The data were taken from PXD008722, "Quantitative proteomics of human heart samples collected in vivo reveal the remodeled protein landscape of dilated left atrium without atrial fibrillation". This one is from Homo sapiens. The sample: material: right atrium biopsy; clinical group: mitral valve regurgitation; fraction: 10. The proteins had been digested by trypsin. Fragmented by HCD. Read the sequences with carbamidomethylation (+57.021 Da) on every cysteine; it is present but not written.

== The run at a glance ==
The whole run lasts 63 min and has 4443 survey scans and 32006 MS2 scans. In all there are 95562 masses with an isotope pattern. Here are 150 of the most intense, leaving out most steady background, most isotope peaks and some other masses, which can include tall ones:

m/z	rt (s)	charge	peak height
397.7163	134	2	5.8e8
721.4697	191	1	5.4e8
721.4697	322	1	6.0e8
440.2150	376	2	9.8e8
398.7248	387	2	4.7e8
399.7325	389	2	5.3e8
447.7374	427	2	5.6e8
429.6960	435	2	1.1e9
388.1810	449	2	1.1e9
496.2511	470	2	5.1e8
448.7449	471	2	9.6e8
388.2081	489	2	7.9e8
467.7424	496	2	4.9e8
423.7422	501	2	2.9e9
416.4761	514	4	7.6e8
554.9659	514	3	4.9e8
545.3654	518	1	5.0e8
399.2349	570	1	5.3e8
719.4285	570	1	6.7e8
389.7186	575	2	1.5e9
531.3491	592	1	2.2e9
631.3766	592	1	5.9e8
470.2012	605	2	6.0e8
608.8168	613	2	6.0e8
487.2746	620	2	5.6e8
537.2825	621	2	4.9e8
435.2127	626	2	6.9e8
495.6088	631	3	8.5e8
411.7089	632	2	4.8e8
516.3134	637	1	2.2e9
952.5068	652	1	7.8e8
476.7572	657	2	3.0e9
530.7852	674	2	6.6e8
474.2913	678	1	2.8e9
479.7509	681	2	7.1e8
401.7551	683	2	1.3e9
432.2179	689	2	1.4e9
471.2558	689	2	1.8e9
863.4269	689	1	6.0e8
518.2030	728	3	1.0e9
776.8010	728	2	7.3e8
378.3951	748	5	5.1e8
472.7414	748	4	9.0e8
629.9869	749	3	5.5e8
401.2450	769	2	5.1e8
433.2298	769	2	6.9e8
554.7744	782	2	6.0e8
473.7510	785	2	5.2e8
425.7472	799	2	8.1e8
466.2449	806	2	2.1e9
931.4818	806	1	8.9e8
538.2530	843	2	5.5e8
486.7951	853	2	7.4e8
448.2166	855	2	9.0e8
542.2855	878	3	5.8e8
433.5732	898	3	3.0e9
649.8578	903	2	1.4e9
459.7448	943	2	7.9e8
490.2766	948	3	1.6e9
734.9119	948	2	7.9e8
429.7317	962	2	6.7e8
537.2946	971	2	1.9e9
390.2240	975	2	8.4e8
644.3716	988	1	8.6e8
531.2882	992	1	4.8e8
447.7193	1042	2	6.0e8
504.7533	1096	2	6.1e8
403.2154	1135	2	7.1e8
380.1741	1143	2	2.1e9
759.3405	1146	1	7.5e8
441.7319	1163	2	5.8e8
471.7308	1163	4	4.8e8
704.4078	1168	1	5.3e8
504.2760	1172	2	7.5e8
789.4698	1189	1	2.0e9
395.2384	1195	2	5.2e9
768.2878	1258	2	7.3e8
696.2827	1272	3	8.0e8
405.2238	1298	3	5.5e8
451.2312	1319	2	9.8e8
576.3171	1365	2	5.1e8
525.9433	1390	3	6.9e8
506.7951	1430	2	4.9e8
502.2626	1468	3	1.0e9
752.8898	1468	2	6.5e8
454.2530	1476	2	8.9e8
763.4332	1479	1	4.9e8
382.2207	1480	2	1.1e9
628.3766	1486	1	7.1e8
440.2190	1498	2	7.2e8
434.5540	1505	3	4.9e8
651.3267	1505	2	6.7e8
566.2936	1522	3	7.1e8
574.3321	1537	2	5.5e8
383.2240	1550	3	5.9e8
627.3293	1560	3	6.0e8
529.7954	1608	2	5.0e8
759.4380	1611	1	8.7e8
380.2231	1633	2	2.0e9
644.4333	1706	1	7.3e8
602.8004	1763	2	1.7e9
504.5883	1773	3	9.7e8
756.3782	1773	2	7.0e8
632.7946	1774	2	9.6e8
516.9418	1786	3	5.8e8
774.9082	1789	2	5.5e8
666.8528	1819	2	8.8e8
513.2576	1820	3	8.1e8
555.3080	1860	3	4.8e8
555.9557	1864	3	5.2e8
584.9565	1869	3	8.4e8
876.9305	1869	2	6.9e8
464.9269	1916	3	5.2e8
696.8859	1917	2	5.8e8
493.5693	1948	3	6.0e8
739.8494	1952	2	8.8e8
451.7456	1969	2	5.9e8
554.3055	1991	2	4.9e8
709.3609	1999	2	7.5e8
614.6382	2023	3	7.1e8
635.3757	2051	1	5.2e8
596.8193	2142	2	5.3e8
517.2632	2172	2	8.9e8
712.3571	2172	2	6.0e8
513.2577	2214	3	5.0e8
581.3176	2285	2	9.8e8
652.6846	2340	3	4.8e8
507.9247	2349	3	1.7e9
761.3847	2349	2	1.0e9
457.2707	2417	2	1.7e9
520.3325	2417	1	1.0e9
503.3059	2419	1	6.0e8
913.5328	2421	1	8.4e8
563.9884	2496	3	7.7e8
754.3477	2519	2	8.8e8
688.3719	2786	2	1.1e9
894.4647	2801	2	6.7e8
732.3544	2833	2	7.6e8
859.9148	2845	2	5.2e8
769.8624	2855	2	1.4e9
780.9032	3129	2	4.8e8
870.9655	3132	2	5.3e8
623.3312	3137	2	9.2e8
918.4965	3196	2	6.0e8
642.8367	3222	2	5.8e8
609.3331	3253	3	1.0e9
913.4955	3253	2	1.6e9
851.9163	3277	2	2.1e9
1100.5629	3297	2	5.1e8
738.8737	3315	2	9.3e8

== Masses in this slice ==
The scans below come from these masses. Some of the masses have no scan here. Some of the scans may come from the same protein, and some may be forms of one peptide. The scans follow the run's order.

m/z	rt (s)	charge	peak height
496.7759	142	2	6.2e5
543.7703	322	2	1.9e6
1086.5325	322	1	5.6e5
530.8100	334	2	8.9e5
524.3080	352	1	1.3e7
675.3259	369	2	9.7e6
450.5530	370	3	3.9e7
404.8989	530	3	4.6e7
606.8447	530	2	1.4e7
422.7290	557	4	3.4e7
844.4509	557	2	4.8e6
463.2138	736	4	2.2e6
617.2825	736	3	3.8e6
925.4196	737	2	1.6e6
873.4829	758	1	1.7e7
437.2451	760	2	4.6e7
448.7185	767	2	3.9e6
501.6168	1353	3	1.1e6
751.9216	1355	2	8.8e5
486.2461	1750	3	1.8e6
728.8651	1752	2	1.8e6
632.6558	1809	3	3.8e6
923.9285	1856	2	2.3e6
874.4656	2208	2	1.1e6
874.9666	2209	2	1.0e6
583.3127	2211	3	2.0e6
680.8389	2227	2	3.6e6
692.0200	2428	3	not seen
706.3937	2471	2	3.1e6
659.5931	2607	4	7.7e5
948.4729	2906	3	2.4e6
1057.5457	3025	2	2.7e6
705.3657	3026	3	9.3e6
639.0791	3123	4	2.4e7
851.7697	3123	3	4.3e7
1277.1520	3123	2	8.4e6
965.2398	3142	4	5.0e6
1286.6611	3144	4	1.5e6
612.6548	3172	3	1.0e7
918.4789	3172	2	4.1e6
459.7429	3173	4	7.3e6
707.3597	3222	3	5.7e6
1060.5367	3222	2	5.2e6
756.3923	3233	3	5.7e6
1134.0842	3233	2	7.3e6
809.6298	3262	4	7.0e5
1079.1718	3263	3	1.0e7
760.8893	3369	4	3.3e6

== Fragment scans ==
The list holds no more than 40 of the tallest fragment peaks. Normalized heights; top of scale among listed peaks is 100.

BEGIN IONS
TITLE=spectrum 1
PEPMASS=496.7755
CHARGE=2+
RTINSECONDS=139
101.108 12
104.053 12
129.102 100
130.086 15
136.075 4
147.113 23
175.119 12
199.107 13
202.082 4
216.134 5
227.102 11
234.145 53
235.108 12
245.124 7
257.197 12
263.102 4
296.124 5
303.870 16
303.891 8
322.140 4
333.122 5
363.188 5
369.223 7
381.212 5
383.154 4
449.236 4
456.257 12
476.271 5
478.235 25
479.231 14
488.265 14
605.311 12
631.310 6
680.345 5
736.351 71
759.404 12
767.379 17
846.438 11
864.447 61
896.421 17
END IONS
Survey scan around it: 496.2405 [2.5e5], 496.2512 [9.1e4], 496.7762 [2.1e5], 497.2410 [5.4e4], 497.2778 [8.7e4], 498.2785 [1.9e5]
Annotated peaks: y1 +K (147.113), y2 +S (234.145), y3 +E (363.188), y4 +L (476.271), y5 +E (605.311), y6 +M (736.351), y7 +K (864.447), b2 +KK (257.197), b6 (759.404), b7 +S (846.438), y1-H2O (129.102), y1-NH3 (130.086), y2-H2O (216.134), a1 (101.108), prec-NH3²⁺ (488.265), imm. M (104.053)
Peptide call: KKMELESK
Confidence in the match: 99%

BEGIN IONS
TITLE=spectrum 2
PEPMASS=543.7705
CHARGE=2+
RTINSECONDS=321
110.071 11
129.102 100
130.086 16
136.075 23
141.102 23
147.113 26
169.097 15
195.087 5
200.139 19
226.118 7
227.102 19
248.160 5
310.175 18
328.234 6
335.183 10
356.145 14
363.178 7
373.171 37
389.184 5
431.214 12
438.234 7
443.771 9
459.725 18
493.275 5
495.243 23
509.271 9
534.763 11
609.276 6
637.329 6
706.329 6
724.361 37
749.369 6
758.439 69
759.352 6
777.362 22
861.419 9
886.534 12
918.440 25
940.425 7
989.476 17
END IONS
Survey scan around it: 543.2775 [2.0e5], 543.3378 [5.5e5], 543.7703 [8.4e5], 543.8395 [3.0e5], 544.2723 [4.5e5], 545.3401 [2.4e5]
Annotated peaks: y1 +K (147.113), y2 +Y (310.175), y4 +GA (438.234), y5 +A (509.271), y6 +Q (637.329), y7 +S (724.361), y8 +H (861.419), y8²⁺ (431.214), y9 +G (918.440), y9²⁺ (459.725), y10 +A (989.476), y10²⁺ (495.243), b2 +PA (169.097), b3 +G (226.118), b4 +H (363.178), b8 (706.329), b9 +A (777.362), b9²⁺ (389.184), b10 +Y (940.425), y1-H2O (129.102), y1-NH3 (130.086), b9-H2O (759.352), a2 (141.102), a4 (335.183), a9 (749.369), prec-H2O²⁺ (534.763), internal GH (195.087), imm. H (110.071), imm. Y (136.075)
Peptide call: PAGHSQAGAYK
Confidence in the match: 99%

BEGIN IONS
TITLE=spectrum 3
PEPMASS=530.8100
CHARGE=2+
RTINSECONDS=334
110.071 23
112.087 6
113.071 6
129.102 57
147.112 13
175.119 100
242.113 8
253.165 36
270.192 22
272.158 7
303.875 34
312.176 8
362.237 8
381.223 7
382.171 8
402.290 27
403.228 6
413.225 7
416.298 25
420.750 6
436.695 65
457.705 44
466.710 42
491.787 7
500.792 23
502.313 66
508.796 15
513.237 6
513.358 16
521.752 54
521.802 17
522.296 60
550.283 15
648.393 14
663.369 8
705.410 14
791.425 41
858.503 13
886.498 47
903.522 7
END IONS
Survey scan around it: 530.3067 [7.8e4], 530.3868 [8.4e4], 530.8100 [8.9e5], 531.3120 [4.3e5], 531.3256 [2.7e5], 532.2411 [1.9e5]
Annotated peaks: y1 +R (175.119), y2 +H (312.176), y3 +T (413.225), y4 +H (550.283), y5 +L (663.369), y6 +Q (791.425), b2 +LR (270.192), b5 +QLH (648.393), b7 +TH (886.498), b2-NH3 (253.165), b3-NH3 (381.223), a7 (858.503), prec-H2O²⁺ (521.802), prec-NH3²⁺ (522.296), imm. H (110.071), imm. R-NH3 (112.087)
Peptide call: LRQLHTHR
Confidence in the match: 99%

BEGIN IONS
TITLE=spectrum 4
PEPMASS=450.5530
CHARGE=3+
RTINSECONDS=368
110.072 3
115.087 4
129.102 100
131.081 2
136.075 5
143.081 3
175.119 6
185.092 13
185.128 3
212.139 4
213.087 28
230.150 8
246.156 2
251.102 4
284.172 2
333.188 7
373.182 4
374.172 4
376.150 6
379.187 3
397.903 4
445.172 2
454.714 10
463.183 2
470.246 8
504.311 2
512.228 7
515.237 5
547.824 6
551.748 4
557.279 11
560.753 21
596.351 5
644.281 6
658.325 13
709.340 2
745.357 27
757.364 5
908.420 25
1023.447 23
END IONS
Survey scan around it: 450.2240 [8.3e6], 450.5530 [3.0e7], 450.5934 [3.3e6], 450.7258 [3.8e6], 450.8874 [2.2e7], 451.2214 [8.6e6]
Annotated peaks: y1 +R (175.119), y2 +A (246.156), y3 +S (333.188), y4 +H (470.246), y5 +S (557.279), y6 +T (658.325), y7 +S (745.357), y7²⁺ (373.182), y8 +Y (908.420), y8²⁺ (454.714), y9 +D (1023.447), y9²⁺ (512.228), y10²⁺ +P (560.753), y10³⁺ (374.172), b2 +TK (230.150), y10-H2O²⁺ (551.748), b2-H2O (212.139), internal PD-CO (185.092), internal PD (213.087), internal YS (251.102), internal PDY (376.150), internal PDYS (463.183), imm. H (110.072), imm. Y (136.075)
Peptide call: TKPDYSTSHSAR
Confidence in the match: 98%

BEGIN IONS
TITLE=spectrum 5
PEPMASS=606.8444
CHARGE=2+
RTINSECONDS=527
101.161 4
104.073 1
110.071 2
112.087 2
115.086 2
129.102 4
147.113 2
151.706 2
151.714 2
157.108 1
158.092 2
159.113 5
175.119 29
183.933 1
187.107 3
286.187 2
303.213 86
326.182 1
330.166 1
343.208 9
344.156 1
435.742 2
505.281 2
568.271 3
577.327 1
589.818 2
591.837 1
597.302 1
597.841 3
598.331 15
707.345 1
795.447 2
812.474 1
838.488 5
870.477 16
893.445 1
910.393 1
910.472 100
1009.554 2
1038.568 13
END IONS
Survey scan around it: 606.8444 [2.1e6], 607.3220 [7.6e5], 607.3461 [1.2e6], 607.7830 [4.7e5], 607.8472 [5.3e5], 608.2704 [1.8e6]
Annotated peaks: y1 +R (175.119), y2 +K (303.213), y7 (870.477), y7²⁺ (435.742), b2 +SV (187.107), b3 +R (343.208), b7 (795.447), b8 +D (910.472), b9 +K (1038.568), y1-H2O (157.108), y1-NH3 (158.092), y2-NH3 (286.187), y8-NH3 (1009.554), y8-NH3²⁺ (505.281), b3-NH3 (326.182), b8-NH3 (893.445), a2 (159.113), prec-H2O²⁺ (597.841), prec-NH3²⁺ (598.331), internal PNLQD (568.271), imm. R-NH3 (112.087)
Peptide call: SVRPNLQDKR
Confidence in the match: 99%

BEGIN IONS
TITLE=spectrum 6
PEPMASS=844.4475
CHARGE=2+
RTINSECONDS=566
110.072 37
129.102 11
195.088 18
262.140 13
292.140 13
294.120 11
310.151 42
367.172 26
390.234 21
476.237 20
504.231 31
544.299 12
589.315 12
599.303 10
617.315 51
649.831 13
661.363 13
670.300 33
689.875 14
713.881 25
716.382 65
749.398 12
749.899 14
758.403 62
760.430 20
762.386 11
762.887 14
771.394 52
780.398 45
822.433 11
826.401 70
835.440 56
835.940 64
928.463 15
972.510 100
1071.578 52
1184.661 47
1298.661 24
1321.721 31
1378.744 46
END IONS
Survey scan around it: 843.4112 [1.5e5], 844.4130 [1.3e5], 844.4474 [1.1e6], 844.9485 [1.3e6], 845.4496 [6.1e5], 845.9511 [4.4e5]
Annotated peaks: y2 +DK (262.140), y3 +K (390.234), y6 +RVD (760.430), y8 +PD (972.510), y9 +V (1071.578), y10 +L (1184.661), y11 +H (1321.721), y11²⁺ (661.363), y12 +G (1378.744), y12²⁺ (689.875), y13²⁺ +H (758.403), b3 +TAH (310.151), b4 +G (367.172), b5 +H (504.231), b6 +L (617.315), b7 +V (716.382), b9 +PD (928.463), b12 +RVD (1298.661), b12²⁺ (649.831), b13²⁺ +K (713.881), b14²⁺ +D (771.394), y1-H2O (129.102), y13-H2O²⁺ (749.398), b3-H2O (292.140), b6-H2O (599.303), b14-H2O²⁺ (762.386), b14-NH3²⁺ (762.887), a5 (476.237), prec-H2O²⁺ (835.440), prec-NH3²⁺ (835.940), internal HG (195.088), imm. H (110.072), y13-H2O²⁺ M+1 (749.899)
Peptide call: TAHGHLVPDRVDKDK
Confidence in the match: 99%

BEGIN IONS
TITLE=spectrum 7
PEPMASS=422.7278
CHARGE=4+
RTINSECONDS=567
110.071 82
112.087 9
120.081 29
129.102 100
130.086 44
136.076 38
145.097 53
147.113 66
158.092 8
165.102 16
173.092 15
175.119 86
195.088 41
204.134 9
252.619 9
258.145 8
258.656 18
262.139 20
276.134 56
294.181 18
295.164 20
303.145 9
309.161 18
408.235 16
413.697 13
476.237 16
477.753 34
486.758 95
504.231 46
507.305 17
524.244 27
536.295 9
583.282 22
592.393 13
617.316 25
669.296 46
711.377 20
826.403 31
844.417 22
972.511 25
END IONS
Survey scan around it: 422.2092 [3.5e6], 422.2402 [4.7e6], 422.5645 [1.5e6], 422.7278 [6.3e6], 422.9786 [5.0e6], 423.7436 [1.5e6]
The same neutral mass as scan 6, at another charge and at about the same time. Recurring here: that scan's b5, b6, y2 and y8.
Annotated peaks: y1 +K (147.113), y2 +D (262.139), y8 (972.511), y8²⁺ (486.758), y9²⁺ +V (536.295), b2 +TA (173.092), b5 +HGH (504.231), b5²⁺ (252.619), b6 +L (617.316), b6²⁺ (309.161), y1-H2O (129.102), y1-NH3 (130.086), y8-H2O²⁺ (477.753), a2 (145.097), a5 (476.237), internal HG (195.088), internal PDRVD (583.282), internal PDRVDK (711.377), imm. H (110.071), imm. R-NH3 (112.087)
Peptide call: TAHGHLVPDRVDKDK
Confidence in the match: 90%

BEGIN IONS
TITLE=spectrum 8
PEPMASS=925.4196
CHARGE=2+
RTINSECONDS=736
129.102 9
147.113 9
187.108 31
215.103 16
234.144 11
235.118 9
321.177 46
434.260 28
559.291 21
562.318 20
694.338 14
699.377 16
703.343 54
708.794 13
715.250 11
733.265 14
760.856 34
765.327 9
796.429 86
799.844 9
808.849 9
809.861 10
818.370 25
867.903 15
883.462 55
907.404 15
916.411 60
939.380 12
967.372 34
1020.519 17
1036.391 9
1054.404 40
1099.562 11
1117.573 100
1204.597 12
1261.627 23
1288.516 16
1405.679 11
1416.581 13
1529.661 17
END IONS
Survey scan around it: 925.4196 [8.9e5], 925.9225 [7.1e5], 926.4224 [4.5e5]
Annotated peaks: y1 +K (147.113), y2 +S (234.144), y3 +S (321.177), y4 +L (434.260), y5 +Q (562.318), y6 +H (699.377), y7 +P (796.429), y8 +S (883.462), y9 +H (1020.519), y10 +P (1117.573), y10²⁺ (559.291), y11 +S (1204.597), y12 +G (1261.627), y14 +GS (1405.679), y14²⁺ (703.343), y15²⁺ +D (760.856), y16²⁺ +D (818.370), y17²⁺ +V (867.903), b2 +DV (215.103), b8 (733.265), b10 +PH (967.372), b11 +S (1054.404), b13 +PH (1288.516), b14 +Q (1416.581), b14²⁺ (708.794), b15 +L (1529.661), b15²⁺ (765.327), b16²⁺ +S (808.849), y1-H2O (129.102), y10-H2O (1099.562), y14-H2O²⁺ (694.338), y16-NH3²⁺ (809.861), b8-H2O (715.250), b11-H2O (1036.391), b16-H2O²⁺ (799.844), a2 (187.108), a10 (939.380), prec-H2O²⁺ (916.411), internal PH (235.118)
Peptide call: DVDDGSGSPHSPHQLSSK
Confidence in the match: 99%

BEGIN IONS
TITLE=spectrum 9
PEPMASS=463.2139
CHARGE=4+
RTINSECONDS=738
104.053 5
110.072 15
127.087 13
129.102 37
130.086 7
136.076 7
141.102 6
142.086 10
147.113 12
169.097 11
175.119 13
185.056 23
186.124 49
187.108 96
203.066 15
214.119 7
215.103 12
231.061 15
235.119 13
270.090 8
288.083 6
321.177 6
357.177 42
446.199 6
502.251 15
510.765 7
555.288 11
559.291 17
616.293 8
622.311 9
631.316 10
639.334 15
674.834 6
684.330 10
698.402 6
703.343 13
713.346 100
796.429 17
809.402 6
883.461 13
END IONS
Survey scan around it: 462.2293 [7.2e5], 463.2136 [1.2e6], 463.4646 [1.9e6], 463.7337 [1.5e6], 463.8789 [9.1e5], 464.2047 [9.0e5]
Same neutral mass as scan 8, at another charge and at about the same time. Shared peaks include that scan's b2, y1, y3, y7, y8, y10²⁺ and y14²⁺.
Annotated peaks: y1 +K (147.113), y3 +SS (321.177), y7 (796.429), y8 +S (883.461), y9²⁺ +H (510.765), y10²⁺ +P (559.291), y12²⁺ +GS (631.316), y13²⁺ +S (674.834), y14²⁺ +G (703.343), b2 +DV (215.103), y1-H2O (129.102), y1-NH3 (130.086), y9-NH3²⁺ (502.251), y12-H2O²⁺ (622.311), a2 (187.108), internal DDG (288.083), imm. H (110.072)
Peptide call: DVDDGSGSPHSPHQLSSK
Confidence in the match: 99%

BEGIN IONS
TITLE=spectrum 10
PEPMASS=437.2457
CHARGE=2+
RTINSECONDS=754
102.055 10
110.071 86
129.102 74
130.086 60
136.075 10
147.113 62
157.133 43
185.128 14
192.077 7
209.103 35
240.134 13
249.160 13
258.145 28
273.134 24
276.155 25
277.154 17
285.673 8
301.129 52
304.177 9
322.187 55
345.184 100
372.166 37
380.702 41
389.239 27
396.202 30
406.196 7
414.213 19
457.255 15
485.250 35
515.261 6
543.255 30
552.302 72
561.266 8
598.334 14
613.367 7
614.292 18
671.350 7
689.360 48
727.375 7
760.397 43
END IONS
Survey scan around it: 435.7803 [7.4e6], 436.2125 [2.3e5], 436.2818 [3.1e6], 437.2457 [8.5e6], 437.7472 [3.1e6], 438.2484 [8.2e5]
Annotated peaks: y1 +K (147.113), y2 +E (276.155), y3 +L (389.239), y4 +Y (552.302), y5 +H (689.360), y5²⁺ (345.184), y6 +A (760.397), y6²⁺ (380.702), b2 +LA (185.128), b3 +H (322.187), b4 +Y (485.250), b5 +L (598.334), b6 +E (727.375), y1-H2O (129.102), y1-NH3 (130.086), y2-H2O (258.145), y5-H2O (671.350), b3-H2O (304.177), a2 (157.133), a4 (457.255), internal AH (209.103), internal YL-CO (249.160), internal HY-CO (273.134), internal YL (277.154), internal HY (301.129), internal AHY (372.166), internal YLE (406.196), internal HYL (414.213), internal HYLE (543.255), imm. E (102.055), imm. H (110.071), imm. Y (136.075)
Peptide call: LAHYLEK
Confidence in the match: 99%

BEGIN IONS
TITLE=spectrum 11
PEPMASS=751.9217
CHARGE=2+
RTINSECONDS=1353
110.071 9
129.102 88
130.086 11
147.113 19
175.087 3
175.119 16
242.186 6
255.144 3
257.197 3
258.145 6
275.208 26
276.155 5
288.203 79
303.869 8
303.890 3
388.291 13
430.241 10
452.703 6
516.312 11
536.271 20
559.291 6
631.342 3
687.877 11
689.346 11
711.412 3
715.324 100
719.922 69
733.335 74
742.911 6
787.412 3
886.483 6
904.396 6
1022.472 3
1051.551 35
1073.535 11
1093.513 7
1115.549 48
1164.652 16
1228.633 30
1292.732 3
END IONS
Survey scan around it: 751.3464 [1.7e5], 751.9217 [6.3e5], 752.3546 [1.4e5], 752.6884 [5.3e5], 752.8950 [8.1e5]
Annotated peaks: y1 +K (147.113), y2 +K (275.208), y3 +I (388.291), b6 (787.412), b7 +V (886.483), b9 +ND (1115.549), b10 +I (1228.633), y1-H2O (129.102), y1-NH3 (130.086), y2-H2O (257.197), b9-CH4SO (1051.551), b11-CH4SO (1292.732), prec-CH4SO²⁺ (719.922), prec-H2O²⁺ (742.911)
Peptide call: LRLQM(ox)EVNDIKK
Confidence in the match: 90%

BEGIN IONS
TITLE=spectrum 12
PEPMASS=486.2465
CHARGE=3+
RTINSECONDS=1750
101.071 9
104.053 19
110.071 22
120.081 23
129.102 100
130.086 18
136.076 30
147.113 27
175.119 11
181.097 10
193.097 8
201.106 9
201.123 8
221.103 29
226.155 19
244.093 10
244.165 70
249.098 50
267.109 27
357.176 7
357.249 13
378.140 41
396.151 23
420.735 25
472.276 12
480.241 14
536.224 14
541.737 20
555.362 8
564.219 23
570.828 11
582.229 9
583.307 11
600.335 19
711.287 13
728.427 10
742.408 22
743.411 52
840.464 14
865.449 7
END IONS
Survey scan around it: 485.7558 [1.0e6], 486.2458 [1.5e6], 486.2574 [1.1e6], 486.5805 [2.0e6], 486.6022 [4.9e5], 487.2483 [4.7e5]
Annotated peaks: y1 +K (147.113), y2 +P (244.165), y3 +L (357.249), y4 +D (472.276), y5 +Q (600.335), y6 +K (728.427), b2 +EH (267.109), b3 +E (396.151), b4 +W (582.229), y1-H2O (129.102), y1-NH3 (130.086), y2-H2O (226.155), y5-NH3 (583.307), b2-H2O (249.098), b3-H2O (378.140), b4-H2O (564.219), b5-H2O (711.287), b8-H2O²⁺ (541.737), prec-H2O³⁺ (480.241), internal QD (244.093), internal QDL (357.176), imm. Q (101.071), imm. H (110.071), imm. F (120.081)
Peptide call: EHEWFKQDLPK
Confidence in the match: 99%

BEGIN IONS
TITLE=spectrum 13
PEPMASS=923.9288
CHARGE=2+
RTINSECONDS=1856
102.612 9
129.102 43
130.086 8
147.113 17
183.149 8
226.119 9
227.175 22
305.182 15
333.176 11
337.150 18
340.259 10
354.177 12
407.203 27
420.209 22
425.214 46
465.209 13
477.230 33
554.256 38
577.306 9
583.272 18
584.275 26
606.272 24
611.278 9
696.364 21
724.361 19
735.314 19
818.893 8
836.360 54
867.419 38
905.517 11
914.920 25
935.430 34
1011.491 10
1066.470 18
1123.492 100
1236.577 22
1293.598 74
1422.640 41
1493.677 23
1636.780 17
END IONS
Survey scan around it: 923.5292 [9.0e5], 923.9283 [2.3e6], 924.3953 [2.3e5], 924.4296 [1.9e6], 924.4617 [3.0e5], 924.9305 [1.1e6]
Annotated peaks: y1 +K (147.113), y3 +GE (333.176), y4 +S (420.209), y5 +G (477.230), y6 +E (606.272), y7 +E (735.314), y8 +T (836.360), y9 +V (935.430), y10 +M (1066.470), y11 +G (1123.492), y12 +L (1236.577), y13 +G (1293.598), y14 +E (1422.640), y15 +A (1493.677), b3 +(pyro)-QNK (354.177), b4 +A (425.214), b5 +E (554.256), b6 +G (611.278), b7 +L (724.361), b10 +GMV (1011.491), y1-H2O (129.102), y1-NH3 (130.086), b3-NH3 (337.150), b4-H2O (407.203), a7 (696.364), prec-H2O²⁺ (914.920)
Peptide call: (pyro)-QNKAEGLGMVTEEGSGEK
Confidence in the match: 99%

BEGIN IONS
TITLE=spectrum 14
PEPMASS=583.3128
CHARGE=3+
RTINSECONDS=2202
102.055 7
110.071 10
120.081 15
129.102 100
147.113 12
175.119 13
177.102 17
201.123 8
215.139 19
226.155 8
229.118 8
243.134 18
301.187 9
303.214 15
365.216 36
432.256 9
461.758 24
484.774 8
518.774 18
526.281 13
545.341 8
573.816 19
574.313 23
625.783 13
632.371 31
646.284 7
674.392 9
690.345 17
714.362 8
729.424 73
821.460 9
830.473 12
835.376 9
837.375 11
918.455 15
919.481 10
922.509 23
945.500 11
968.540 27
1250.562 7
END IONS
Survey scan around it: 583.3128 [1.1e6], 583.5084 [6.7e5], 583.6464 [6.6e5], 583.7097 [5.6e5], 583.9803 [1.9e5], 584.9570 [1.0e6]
Annotated peaks: y1 +R (175.119), y2 +K (303.214), y3 +E (432.256), y4 +I (545.341), y5 +S (632.371), y6 +P (729.424), y6²⁺ (365.216), y7 +T (830.473), y8 +D (945.500), b6 (690.345), b8 +LD (918.455), b13-H2O²⁺ (714.362), a2 (177.102), imm. E (102.055), imm. F (120.081)
Peptide call: GFKDLELDTPSIEKR
Confidence in the match: 99%

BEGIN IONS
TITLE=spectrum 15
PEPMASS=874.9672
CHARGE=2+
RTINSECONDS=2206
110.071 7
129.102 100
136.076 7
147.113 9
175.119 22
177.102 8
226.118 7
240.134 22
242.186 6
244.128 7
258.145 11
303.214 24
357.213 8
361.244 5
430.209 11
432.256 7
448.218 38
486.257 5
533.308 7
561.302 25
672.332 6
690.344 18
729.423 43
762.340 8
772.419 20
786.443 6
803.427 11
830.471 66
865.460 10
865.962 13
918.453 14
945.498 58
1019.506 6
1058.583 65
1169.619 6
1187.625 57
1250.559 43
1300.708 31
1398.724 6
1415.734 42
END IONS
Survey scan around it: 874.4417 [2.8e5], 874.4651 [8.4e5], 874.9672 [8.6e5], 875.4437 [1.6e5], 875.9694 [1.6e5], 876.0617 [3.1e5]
Annotated peaks: y1 +R (175.119), y2 +K (303.214), y3 +E (432.256), y6 +PSI (729.423), y7 +T (830.471), y8 +D (945.498), y9 +L (1058.583), y10 +E (1187.625), y11 +L (1300.708), y12 +D (1415.734), y13²⁺ +K (772.419), b4 (448.218), b5 +L (561.302), b6 +E (690.344), b7 +L (803.427), b8 +D (918.453), b9 +T (1019.506), y10-H2O (1169.619), b4-H2O (430.209), b6-H2O (672.332), a2 (177.102), a5 (533.308), prec-H2O²⁺ (865.460), internal EK-H2O (240.134), internal KD (244.128), internal EK (258.145), internal KDL (357.213), internal KDLE (486.257), prec-H2O²⁺ M+1 (865.962)
Peptide call: GFKDLELDTPSIEKR via the M+1 peak
Confidence in the match: 99%

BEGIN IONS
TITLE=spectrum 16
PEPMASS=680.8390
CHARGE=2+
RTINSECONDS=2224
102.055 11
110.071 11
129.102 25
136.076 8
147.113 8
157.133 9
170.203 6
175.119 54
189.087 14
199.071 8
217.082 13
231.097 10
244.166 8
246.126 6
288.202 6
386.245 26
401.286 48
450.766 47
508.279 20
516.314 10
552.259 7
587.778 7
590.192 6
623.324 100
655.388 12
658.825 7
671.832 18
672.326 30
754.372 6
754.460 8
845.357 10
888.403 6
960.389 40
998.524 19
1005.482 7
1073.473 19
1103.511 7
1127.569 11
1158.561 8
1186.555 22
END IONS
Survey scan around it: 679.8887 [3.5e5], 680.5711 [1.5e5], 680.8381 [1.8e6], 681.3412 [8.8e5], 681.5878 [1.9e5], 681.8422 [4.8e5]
Annotated peaks: y1 +R (175.119), y2 +I (288.202), y3 +I (401.286), y4 +D (516.314), y6²⁺ +VR (386.245), y7²⁺ +E (450.766), y8²⁺ +D (508.279), y10²⁺ +TE (623.324), b2 +DT (217.082), b5 +EDE (590.192), b7 +VR (845.357), b8 +D (960.389), b9 +I (1073.473), b10 +I (1186.555), y5-NH3 (655.388), y6-NH3 (754.460), y8-NH3 (998.524), y9-NH3 (1127.569), b2-H2O (199.071), a2 (189.087), a10 (1158.561), prec-H2O²⁺ (671.832), prec-NH3²⁺ (672.326), internal TE (231.097), imm. E (102.055)
Peptide call: DTEDEVRDIIR
Confidence in the match: 99%

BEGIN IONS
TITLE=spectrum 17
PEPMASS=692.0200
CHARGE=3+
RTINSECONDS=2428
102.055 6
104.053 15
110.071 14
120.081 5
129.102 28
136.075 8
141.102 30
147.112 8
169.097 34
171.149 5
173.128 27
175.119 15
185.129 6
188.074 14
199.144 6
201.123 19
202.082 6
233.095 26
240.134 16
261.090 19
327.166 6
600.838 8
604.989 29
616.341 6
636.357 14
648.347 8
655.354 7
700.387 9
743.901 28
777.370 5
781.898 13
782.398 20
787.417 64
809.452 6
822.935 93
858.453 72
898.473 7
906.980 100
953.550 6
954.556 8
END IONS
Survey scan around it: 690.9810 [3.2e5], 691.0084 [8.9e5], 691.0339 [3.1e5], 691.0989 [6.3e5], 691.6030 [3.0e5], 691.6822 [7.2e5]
Annotated peaks: y1 +R (175.119), y10²⁺ (600.838), y11²⁺ +A (636.357), y12²⁺ +Q (700.387), y13²⁺ +S (743.901), y14²⁺ +S (787.417), y15²⁺ +A (822.935), y16²⁺ +A (858.453), y17²⁺ +P (906.980), y17³⁺ (604.989), b2 +ME (261.090), y17-NH3²⁺ (898.473), b15-NH3²⁺ (777.370), a2 (233.095), internal PA-CO (141.102), internal PA (169.097), internal PAA (240.134), internal PAAS (327.166), imm. E (102.055), imm. M (104.053)
Peptide call: MEPAASSQAAVEELRTQVR via the M+1 peak
Confidence in the match: 99%

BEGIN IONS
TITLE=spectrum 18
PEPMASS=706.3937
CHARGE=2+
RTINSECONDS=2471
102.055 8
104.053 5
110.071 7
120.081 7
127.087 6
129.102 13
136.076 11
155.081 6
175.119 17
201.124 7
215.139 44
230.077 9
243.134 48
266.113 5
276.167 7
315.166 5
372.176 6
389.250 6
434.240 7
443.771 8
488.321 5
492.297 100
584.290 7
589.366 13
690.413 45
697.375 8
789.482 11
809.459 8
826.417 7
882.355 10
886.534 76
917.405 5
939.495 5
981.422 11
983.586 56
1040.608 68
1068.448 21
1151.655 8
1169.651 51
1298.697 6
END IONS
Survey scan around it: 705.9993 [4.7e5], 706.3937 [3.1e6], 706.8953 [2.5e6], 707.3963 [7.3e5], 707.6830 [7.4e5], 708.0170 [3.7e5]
Annotated peaks: y1 +R (175.119), y2 +T (276.167), y3 +L (389.250), y4 +V (488.321), y5 +T (589.366), y6 +T (690.413), y7 +V (789.482), y8 +P (886.534), y8²⁺ (443.771), y9 +P (983.586), y9²⁺ (492.297), y10 +G (1040.608), y11 +E (1169.651), y12 +E (1298.697), b2 +LE (243.134), b3 +E (372.176), a2 (215.139), internal GP-CO (127.087), internal GP (155.081), internal VT (201.124), imm. E (102.055)
Peptide call: LEEGPPVTTVLTR
Confidence in the match: 99%

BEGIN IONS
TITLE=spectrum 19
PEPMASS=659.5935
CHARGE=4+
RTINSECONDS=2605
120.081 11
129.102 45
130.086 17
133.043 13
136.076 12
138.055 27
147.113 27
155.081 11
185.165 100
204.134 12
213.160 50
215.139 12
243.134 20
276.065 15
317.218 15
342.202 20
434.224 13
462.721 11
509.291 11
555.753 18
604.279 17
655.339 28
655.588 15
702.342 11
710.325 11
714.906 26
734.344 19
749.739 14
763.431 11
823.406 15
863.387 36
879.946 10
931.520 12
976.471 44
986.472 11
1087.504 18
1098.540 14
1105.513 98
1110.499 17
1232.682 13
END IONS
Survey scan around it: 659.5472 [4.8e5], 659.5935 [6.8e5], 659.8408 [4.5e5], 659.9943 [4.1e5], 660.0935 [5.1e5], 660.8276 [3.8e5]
Annotated peaks: y1 +K (147.113), y3 +GL (317.218), y8 (931.520), y11 +TTV (1232.682), y13²⁺ +PV (714.906), y14²⁺ +P (763.431), y14³⁺ (509.291), y20³⁺ (749.739), b2 +CD (276.065), b7²⁺ (462.721), b9 +EG (1110.499), b9²⁺ (555.753), b10²⁺ +P (604.279), b12²⁺ +PV (702.342), y1-H2O (129.102), y1-NH3 (130.086), a1 (133.043), prec-NH3⁴⁺ (655.339), prec-NH3⁴⁺ M+1 (655.588)
Peptide call: CDLHRLEEGPPVTTVLTREDGLK
Confidence in the match: 90%

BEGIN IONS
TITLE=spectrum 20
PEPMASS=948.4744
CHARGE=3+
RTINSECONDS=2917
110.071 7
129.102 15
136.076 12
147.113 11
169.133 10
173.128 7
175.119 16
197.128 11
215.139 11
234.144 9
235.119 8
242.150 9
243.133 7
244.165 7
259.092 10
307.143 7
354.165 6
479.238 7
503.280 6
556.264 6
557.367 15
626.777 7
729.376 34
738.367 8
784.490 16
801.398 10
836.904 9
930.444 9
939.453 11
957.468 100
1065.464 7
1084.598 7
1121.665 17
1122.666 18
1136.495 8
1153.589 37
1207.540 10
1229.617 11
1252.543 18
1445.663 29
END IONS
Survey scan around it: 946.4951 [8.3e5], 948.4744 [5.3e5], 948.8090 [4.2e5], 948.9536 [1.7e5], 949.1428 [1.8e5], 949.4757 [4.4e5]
Annotated peaks: y1 +K (147.113), y4 +VQE (503.280), y6 +PE (729.376), y8 +PM (957.468), y8²⁺ (479.238), y10 +PV (1153.589), b12 (1229.617), y1-H2O (129.102), y8-H2O (939.453), b16-H2O²⁺ (836.904), internal PV-CO (169.133), internal PV (197.128), internal PH (235.119), internal AGL (242.150), imm. H (110.071)
Peptide call: LIPHNPNAGLSDLM(ox)SNPVPMPEVQEK
Confidence in the match: 60%

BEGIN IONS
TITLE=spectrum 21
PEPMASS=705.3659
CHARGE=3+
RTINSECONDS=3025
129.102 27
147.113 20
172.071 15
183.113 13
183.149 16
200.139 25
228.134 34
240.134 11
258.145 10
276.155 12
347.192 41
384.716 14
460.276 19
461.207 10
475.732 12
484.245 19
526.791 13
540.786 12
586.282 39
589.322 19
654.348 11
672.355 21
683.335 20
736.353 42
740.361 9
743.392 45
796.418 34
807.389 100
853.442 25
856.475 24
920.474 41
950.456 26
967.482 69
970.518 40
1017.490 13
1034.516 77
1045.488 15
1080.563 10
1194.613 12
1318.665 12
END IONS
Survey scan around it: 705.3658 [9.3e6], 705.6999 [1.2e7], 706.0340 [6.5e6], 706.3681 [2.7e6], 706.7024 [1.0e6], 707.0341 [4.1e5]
Annotated peaks: y1 +K (147.113), y2 +E (276.155), y3 +A (347.192), y4 +I (460.276), y5 +E (589.322), y6 +M(ox) (736.353), y7 +A (807.389), y8 +L (920.474), y9 +N (1034.516), y12 +GNI (1318.665), b2 +LN (228.134), b5 +KDD (586.282), b6 +P (683.335), b7 +I (796.418), b8 +G (853.442), b9 +N (967.482), b9²⁺ (484.245), b10 +I (1080.563), b10²⁺ (540.786), b11 +N (1194.613), b12²⁺ +L (654.348), y1-H2O (129.102), y2-H2O (258.145), y6-CH4SO (672.355), y7-CH4SO (743.392), y8-CH4SO (856.475), y9-CH4SO (970.518), y9-NH3 (1017.490), b9-NH3 (950.456), b9-NH3²⁺ (475.732), a2 (200.139), internal GN (172.071), internal LAM(ox)E (461.207)
Peptide call: LNKDDPIGNINLAM(ox)EIAEK
Confidence in the match: 99%

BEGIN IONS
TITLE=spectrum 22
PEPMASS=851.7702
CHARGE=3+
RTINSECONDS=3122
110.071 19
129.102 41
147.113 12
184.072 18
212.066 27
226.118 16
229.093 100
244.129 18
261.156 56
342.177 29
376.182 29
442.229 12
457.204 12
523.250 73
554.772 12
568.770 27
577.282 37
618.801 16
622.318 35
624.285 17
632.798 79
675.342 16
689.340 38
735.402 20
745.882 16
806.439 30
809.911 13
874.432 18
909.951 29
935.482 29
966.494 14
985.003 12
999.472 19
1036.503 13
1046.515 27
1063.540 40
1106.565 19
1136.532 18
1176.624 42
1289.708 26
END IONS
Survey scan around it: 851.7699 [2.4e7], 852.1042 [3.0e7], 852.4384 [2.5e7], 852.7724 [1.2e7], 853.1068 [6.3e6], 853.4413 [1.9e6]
Annotated peaks: y1 +K (147.113), y2 +N (261.156), y3 +D (376.182), y4 +F (523.250), y5 +V (622.318), y6 +L (735.402), y7 +A (806.439), y8 +E (935.482), y9 +Q (1063.540), y10 +I (1176.624), y11 +L (1289.708), y17²⁺ (985.003), y19²⁺ +DK (1106.565), b2 +NN (229.093), b3 +I (342.177), b4 +D (457.204), b9 (999.472), b10 +H (1136.532), b10²⁺ (568.770), b11²⁺ +Q (632.798), b12²⁺ +L (689.340), b13²⁺ +I (745.882), b14²⁺ +Q (809.911), b15²⁺ +E (874.432), b16²⁺ +A (909.951), b17²⁺ +L (966.494), y1-H2O (129.102), y2-NH3 (244.129), y9-NH3 (1046.515), b2-NH3 (212.066), b11-NH3²⁺ (624.285), internal IQEA (442.229), imm. H (110.071)
Peptide call: NNIDKLEGDHQLIQEALVFDNK
Confidence in the match: 99%

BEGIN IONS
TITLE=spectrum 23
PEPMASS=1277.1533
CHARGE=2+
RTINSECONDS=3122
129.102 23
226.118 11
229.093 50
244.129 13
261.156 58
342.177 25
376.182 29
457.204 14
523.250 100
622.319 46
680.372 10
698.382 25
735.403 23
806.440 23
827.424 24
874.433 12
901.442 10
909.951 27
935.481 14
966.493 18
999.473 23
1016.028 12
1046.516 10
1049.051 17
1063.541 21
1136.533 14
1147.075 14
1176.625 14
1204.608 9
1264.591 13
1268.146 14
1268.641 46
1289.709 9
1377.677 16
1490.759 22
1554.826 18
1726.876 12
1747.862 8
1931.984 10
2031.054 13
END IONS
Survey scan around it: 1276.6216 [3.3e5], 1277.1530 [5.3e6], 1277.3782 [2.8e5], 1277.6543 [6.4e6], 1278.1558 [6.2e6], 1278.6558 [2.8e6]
The same neutral mass as scan 22, at another charge and at about the same time. Recurring here: that scan's y4, y5, y6, y7, y8, y9, y10 and y11.
Annotated peaks: y2 +NK (261.156), y3 +D (376.182), y4 +F (523.250), y5 +V (622.319), y6 +L (735.403), y7 +A (806.440), y8 +E (935.481), y9 +Q (1063.541), y10 +I (1176.625), y11 +L (1289.709), y13 +HQ (1554.826), y15 +GD (1726.876), y18²⁺ +KLE (1049.051), b2 +NN (229.093), b3 +I (342.177), b4 +D (457.204), b6 +KL (698.382), b7 +E (827.424), b9 +GD (999.473), b10 +H (1136.533), b11 +Q (1264.591), b12 +L (1377.677), b13 +I (1490.759), b15 +QE (1747.862), b15²⁺ (874.433), b16²⁺ +A (909.951), b17 +L (1931.984), b17²⁺ (966.493), b18 +V (2031.054), b18²⁺ (1016.028), b20²⁺ +FD (1147.075), y1-H2O (129.102), y2-NH3 (244.129), y9-NH3 (1046.516), b6-H2O (680.372), b16-NH3²⁺ (901.442), prec-H2O²⁺ (1268.146), prec-NH3²⁺ (1268.641)
Peptide call: NNIDKLEGDHQLIQEALVFDNK
Confidence in the match: 99%

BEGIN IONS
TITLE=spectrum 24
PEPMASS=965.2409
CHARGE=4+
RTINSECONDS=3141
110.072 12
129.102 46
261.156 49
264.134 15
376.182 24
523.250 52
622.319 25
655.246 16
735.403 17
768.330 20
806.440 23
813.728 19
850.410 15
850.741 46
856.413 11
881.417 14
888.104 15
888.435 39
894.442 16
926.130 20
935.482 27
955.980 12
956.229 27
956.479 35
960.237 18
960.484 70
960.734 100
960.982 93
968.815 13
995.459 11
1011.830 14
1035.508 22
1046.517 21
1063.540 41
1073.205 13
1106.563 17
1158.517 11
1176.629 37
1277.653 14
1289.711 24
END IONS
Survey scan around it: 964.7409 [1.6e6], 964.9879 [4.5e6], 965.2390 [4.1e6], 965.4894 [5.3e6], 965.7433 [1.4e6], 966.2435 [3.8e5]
Annotated peaks: y2 +NK (261.156), y3 +D (376.182), y4 +F (523.250), y5 +V (622.319), y6 +L (735.403), y7 +A (806.440), y8 +E (935.482), y9 +Q (1063.540), y10 +I (1176.629), y11 +L (1289.711), y19²⁺ (1106.563), b20³⁺ (813.728), b21³⁺ +Q (856.413), y1-H2O (129.102), y9-NH3 (1046.517), b5-NH3 (655.246), b6-NH3 (768.330), b7-NH3 (881.417), b8-NH3 (995.459), b9-NH3 (1158.517), a2 (264.134), prec-H2O⁴⁺ (960.237), prec-NH3⁴⁺ (960.484), imm. H (110.072), prec-NH3⁴⁺ M+1 (960.734), prec-NH3⁴⁺ M+2 (960.982)
Peptide call: QYEHNIINYKNNIDKLEGDHQLIQEALVFDNK via the M+2 peak
Confidence in the match: 85%

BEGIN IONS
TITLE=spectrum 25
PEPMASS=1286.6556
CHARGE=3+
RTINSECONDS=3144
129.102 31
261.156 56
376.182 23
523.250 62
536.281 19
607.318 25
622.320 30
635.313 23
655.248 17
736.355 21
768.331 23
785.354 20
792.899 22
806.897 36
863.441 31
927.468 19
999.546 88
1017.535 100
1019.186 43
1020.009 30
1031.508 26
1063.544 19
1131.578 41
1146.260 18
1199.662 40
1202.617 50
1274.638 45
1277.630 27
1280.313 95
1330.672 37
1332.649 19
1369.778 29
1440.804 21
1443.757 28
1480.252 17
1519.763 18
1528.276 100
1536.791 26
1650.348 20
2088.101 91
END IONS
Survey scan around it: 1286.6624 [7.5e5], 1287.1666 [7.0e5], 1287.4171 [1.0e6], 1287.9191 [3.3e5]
Annotated peaks: y2 +NK (261.156), y3 +D (376.182), y4 +F (523.250), y5 +V (622.320), y9 (1063.544), y22²⁺ (1277.630), y25²⁺ +NYK (1480.252), y26²⁺ +I (1536.791), y28²⁺ +NI (1650.348), y29³⁺ +H (1146.260), b6 (785.354), y1-H2O (129.102), y26-NH3²⁺ (1528.276), b5-NH3 (655.248), b6-NH3 (768.331), b22-NH3²⁺ (1332.649), prec-H2O³⁺ (1280.313)
Peptide call: QYEHNIINYKN(deam)NIDKLEGDHQLIQEALVFDNK via the M+1 peak
Confidence in the match: 40%
Other possibilities: QYEHNIINYKNN(deam)IDKLEGDHQLIQEALVFDNK via the M+1 peak (confidence 25%); QYEHNIINYKNNIDKLEGDHQ(deam)LIQEALVFDNK via the M+1 peak (confidence 15%); QYEHNIIN(deam)YKNNIDKLEGDHQLIQEALVFDNK via the M+1 peak (confidence 5%)

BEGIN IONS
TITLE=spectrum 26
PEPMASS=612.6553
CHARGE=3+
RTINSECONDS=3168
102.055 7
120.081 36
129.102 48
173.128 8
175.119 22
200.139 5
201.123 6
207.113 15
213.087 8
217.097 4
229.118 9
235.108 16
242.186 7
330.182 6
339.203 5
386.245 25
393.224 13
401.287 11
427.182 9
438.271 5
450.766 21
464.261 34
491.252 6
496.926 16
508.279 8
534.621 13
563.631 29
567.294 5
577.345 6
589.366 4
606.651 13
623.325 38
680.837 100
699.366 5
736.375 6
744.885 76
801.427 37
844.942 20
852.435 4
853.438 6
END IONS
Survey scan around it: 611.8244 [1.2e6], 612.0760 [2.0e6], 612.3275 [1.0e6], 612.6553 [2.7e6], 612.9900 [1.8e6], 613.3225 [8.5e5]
Against scan 16, the neutral mass is about 475.28 Da heavier. Recurring here: scan 16's y1, y3, y6²⁺, y7²⁺, y8²⁺ and y10²⁺.
Annotated peaks: y1 +R (175.119), y3 +II (401.287), y6²⁺ +VRD (386.245), y7²⁺ +E (450.766), y8²⁺ +D (508.279), y10²⁺ +TE (623.325), y11²⁺ +D (680.837), y12²⁺ +K (744.885), y12³⁺ (496.926), y13²⁺ +L (801.427), y13³⁺ (534.621), y14²⁺ +S (844.942), y14³⁺ (563.631), b2 +FS (235.108), y12-NH3²⁺ (736.375), b2-H2O (217.097), b3-H2O (330.182), a2 (207.113), prec-H2O³⁺ (606.651), internal SL-CO (173.128), internal SL (201.123), internal EV (229.118), internal LK (242.186), imm. E (102.055), imm. F (120.081)
Peptide call: FSLKDTEDEVRDIIR
Confidence in the match: 99%

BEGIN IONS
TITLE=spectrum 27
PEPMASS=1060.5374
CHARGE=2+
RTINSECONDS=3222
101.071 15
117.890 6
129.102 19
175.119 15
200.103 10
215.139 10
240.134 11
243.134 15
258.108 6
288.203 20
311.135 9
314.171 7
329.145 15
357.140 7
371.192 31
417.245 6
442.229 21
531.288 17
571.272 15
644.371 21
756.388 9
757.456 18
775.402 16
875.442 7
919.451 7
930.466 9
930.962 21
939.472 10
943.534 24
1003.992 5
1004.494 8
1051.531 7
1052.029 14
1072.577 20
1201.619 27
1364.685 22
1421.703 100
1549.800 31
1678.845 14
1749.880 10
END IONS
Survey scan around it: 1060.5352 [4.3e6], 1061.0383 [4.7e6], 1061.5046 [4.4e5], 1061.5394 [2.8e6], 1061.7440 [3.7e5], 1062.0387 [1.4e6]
Annotated peaks: y1 +R (175.119), y2 +I (288.203), y3 +E (417.245), y4 +N (531.288), y5 +L (644.371), y6 +L (757.456), y7 +W (943.534), y8 +E (1072.577), y9 +E (1201.619), y10 +Y (1364.685), y11 +G (1421.703), y12 +K (1549.800), y12²⁺ (775.402), y13 +E (1678.845), y14 +A (1749.880), y14²⁺ (875.442), y15²⁺ +Q (939.472), y16²⁺ +E (1003.992), b2 +LE (243.134), b3 +Q (371.192), b4 +A (442.229), b5 +E (571.272), b7 +KG (756.388), b8 +Y (919.451), y15-H2O²⁺ (930.466), y15-NH3²⁺ (930.962), a2 (215.139), prec-H2O²⁺ (1051.531), prec-NH3²⁺ (1052.029), internal QA (200.103), internal EQ (258.108), internal EQA-H2O (311.135), internal EQA (329.145), imm. Q (101.071), y16²⁺ M+1 (1004.494)
Peptide call: LEQAEKGYEEWLLNEIR
Confidence in the match: 99%

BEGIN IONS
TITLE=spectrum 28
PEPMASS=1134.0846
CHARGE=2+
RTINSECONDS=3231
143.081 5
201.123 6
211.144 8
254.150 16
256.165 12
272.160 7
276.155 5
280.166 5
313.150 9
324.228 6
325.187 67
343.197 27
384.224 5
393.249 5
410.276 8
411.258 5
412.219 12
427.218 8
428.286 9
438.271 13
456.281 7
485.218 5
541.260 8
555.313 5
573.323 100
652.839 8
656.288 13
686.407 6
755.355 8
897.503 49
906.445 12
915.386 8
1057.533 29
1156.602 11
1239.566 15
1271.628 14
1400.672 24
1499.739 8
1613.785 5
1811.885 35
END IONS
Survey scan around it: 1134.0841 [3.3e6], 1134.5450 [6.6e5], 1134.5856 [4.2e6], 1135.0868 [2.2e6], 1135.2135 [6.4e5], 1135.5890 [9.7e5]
Annotated peaks: y2 +EK (276.155), y5 +PSL (573.323), y6 +I (686.407), y8 +PN (897.503), y9 +C (1057.533), y10 +V (1156.602), y11 +D (1271.628), y12 +E (1400.672), y13 +V (1499.739), y14 +N (1613.785), y16 +PT (1811.885), y16²⁺ (906.445), b2 +AA (143.081), b3 +L (256.165), b4 +S (343.197), b5 +L (456.281), y5-H2O (555.313), b4-H2O (325.187), b5-H2O (438.271), a5 (428.286), internal LS (201.123), internal LP (211.144), internal ALS-H2O (254.150), internal ALS (272.160), internal PTN (313.150), internal LSLP (411.258), internal PTNV (412.219), internal PSLE (427.218), internal CPNI (485.218), internal PTNVE (541.260), internal PTNVED (656.288)
Peptide call: AALSLPTNVEDVCPNIPSLEK
Confidence in the match: 99%

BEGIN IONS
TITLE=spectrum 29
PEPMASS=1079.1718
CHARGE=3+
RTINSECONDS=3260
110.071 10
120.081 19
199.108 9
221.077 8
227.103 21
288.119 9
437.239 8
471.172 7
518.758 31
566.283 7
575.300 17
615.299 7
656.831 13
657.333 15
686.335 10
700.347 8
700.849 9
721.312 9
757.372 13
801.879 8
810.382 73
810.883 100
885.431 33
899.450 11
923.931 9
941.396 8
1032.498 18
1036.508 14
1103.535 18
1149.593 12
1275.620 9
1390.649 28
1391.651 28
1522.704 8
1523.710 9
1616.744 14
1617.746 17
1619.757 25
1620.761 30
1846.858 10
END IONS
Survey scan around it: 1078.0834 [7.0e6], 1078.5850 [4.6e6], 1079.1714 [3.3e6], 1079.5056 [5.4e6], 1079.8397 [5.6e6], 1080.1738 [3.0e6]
Annotated peaks: y2 +SD (221.077), y4 +YS (471.172), y6 +HI (721.312), y8 +GY (941.396), y13 (1522.704), y14 +P (1619.757), y14²⁺ (810.382), b5 (615.299), b6 +A (686.335), b7 +A (757.372), b8 +Q (885.431), b9 +F (1032.498), b10 +A (1103.535), b12 +TA (1275.620), b13 +D (1390.649), b15 +PE (1616.744), internal PE-CO (199.108), internal PE (227.103), internal TAD (288.119), internal EPPL (437.239), internal PPLEE (566.283), imm. H (110.071), imm. F (120.081), y14²⁺ M+1 (810.883), b13 M+1 (1391.651), y13 M+1 (1523.710), b15 M+1 (1617.746), y14 M+1 (1620.761)
Peptide call: KEIEDAAQFATADPEPPLEELGYHIYSSD
Confidence in the match: 99%

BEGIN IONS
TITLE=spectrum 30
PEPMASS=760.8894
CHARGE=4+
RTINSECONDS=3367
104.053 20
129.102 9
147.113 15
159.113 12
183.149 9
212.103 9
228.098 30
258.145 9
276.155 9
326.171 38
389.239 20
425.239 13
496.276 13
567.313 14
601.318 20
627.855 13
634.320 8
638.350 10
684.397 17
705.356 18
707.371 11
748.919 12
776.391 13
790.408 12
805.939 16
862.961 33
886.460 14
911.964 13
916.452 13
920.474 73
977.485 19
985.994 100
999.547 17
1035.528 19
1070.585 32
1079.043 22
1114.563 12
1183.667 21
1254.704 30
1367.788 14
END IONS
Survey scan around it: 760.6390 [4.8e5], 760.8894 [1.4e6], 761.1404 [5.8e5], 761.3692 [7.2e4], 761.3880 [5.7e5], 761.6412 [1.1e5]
Annotated peaks: y1 +K (147.113), y2 +E (276.155), y3 +L (389.239), y5 +PD (601.318), y7 +RE (886.460), y8 +L (999.547), y9 +A (1070.585), y10 +L (1183.667), y11 +A (1254.704), y11²⁺ (627.855), y12 +L (1367.788), y12²⁺ (684.397), y13²⁺ +E (748.919), y14²⁺ +N (805.939), y15²⁺ +N (862.961), y16²⁺ +D (920.474), y17²⁺ +M (985.994), y18²⁺ +V (1035.528), y19²⁺ +S (1079.043), y20²⁺ +A (1114.563), y1-H2O (129.102), y2-H2O (258.145), y16-NH3²⁺ (911.964), y17-NH3²⁺ (977.485), b3-H2O (228.098), internal PLD (326.171), internal PLDV (425.239), internal PLDVA (496.276), internal PLDVAA (567.313), imm. M (104.053)
Peptide call: GSTPLDVAAASVMDNNELALALREPDLEK via the M+1 peak
Confidence in the match: 99%

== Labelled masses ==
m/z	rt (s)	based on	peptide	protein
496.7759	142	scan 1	KKMELESK	RYR2
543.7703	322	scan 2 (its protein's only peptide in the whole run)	PAGHSQAGAYK	DGLUCY (or a close relative) (rests on one peptide)
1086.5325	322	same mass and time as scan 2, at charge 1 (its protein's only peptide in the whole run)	PAGHSQAGAYK	DGLUCY (or a close relative) (rests on one peptide)
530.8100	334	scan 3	LRQLHTHR	RYR2
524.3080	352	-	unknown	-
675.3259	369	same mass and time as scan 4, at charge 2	TKPDYSTSHSAR	RYR2
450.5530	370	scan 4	TKPDYSTSHSAR	RYR2
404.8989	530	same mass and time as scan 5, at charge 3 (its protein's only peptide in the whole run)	SVRPNLQDKR	SORBS2 (or a close relative) (rests on one peptide)
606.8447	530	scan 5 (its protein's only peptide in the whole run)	SVRPNLQDKR	SORBS2 (or a close relative) (rests on one peptide)
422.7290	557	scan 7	TAHGHLVPDRVDKDK	RYR2
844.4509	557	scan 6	TAHGHLVPDRVDKDK	RYR2
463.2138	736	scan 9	DVDDGSGSPHSPHQLSSK	WNK1
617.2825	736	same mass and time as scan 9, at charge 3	DVDDGSGSPHSPHQLSSK	WNK1
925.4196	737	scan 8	DVDDGSGSPHSPHQLSSK	WNK1
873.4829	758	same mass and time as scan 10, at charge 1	LAHYLEK	CRAT
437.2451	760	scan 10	LAHYLEK	CRAT
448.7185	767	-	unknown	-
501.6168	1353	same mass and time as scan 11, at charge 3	LRLQM(ox)EVNDIKK	SH3KBP1
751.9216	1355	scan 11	LRLQM(ox)EVNDIKK	SH3KBP1
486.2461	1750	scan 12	EHEWFKQDLPK	PRKAA1
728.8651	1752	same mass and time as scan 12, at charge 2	EHEWFKQDLPK	PRKAA1
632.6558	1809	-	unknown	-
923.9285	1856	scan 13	(pyro)-QNKAEGLGMVTEEGSGEK	RYR2
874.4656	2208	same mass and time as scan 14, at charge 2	GFKDLELDTPSIEKR	RYR2
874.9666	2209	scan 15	GFKDLELDTPSIEKR via the M+1 peak	RYR2
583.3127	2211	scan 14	GFKDLELDTPSIEKR	RYR2
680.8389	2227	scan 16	DTEDEVRDIIR	RYR2
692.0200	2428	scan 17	MEPAASSQAAVEELRTQVR via the M+1 peak	SH3KBP1
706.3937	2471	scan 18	LEEGPPVTTVLTR	PDHA1 (or a close relative)
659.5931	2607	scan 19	CDLHRLEEGPPVTTVLTREDGLK	PDHA1
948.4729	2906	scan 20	LIPHNPNAGLSDLM(ox)SNPVPMPEVQEK (uncertain)	RYR2, if the peptide is right
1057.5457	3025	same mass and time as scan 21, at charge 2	LNKDDPIGNINLAM(ox)EIAEK	ACTN2
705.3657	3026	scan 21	LNKDDPIGNINLAM(ox)EIAEK	ACTN2
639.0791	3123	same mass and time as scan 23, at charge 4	NNIDKLEGDHQLIQEALVFDNK	ACTN2
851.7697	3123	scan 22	NNIDKLEGDHQLIQEALVFDNK	ACTN2
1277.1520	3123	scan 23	NNIDKLEGDHQLIQEALVFDNK	ACTN2
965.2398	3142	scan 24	QYEHNIINYKNNIDKLEGDHQLIQEALVFDNK via the M+2 peak	ACTN2
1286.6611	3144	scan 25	QYEHNIINYKN(deam)NIDKLEGDHQLIQEALVFDNK via the M+1 peak (uncertain)	ACTN2
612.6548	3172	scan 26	FSLKDTEDEVRDIIR	RYR2
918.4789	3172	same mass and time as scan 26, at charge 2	FSLKDTEDEVRDIIR	RYR2
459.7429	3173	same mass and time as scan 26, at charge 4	FSLKDTEDEVRDIIR	RYR2
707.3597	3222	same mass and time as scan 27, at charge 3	LEQAEKGYEEWLLNEIR	ACTN2 (or a close relative)
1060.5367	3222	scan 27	LEQAEKGYEEWLLNEIR	ACTN2 (or a close relative)
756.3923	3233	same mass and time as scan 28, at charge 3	AALSLPTNVEDVCPNIPSLEK	RYR2
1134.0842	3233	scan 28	AALSLPTNVEDVCPNIPSLEK	RYR2
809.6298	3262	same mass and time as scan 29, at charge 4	KEIEDAAQFATADPEPPLEELGYHIYSSD	PDHA1
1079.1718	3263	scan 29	KEIEDAAQFATADPEPPLEELGYHIYSSD	PDHA1
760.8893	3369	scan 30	GSTPLDVAAASVMDNNELALALREPDLEK via the M+1 peak	RYR2

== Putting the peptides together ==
- Scans 1, 3, 4, 6, 7, 13, 14, 15, 16, 26, 28 and 30: 10 peptides of Ryanodine receptor 2 (RYR2, Q92736). These scans cover residues 1349-1363, 1393-1404, 2236-2264, 2856-2863, 2906-2920, 3193-3213, 3496-3510, 3811-3828 and 4462-4469 of its 4967 residues. Scan 20 may belong here too.
- Scans 11 and 17: 2 peptides of SH3 domain-containing kinase-binding protein 1 (SH3KBP1, Q96B97). These scans cover residues 599-617 and 649-660 of its 665 residues.
- Scans 18, 19 and 29: 3 peptides of Pyruvate dehydrogenase E1 component subunit alpha, somatic form, mitochondrial (PDHA1, P08559). These scans cover residues 41-63 and 344-372 of its 390 residues. 1 of the peptides could also come from a close relative.
- Scans 21, 22, 23, 24, 25 and 27: 4 peptides of Alpha-actinin-2 (ACTN2, P35609). These scans cover residues 203-221, 378-394 and 680-711 of its 894 residues. 1 of the peptides could also come from a close relative.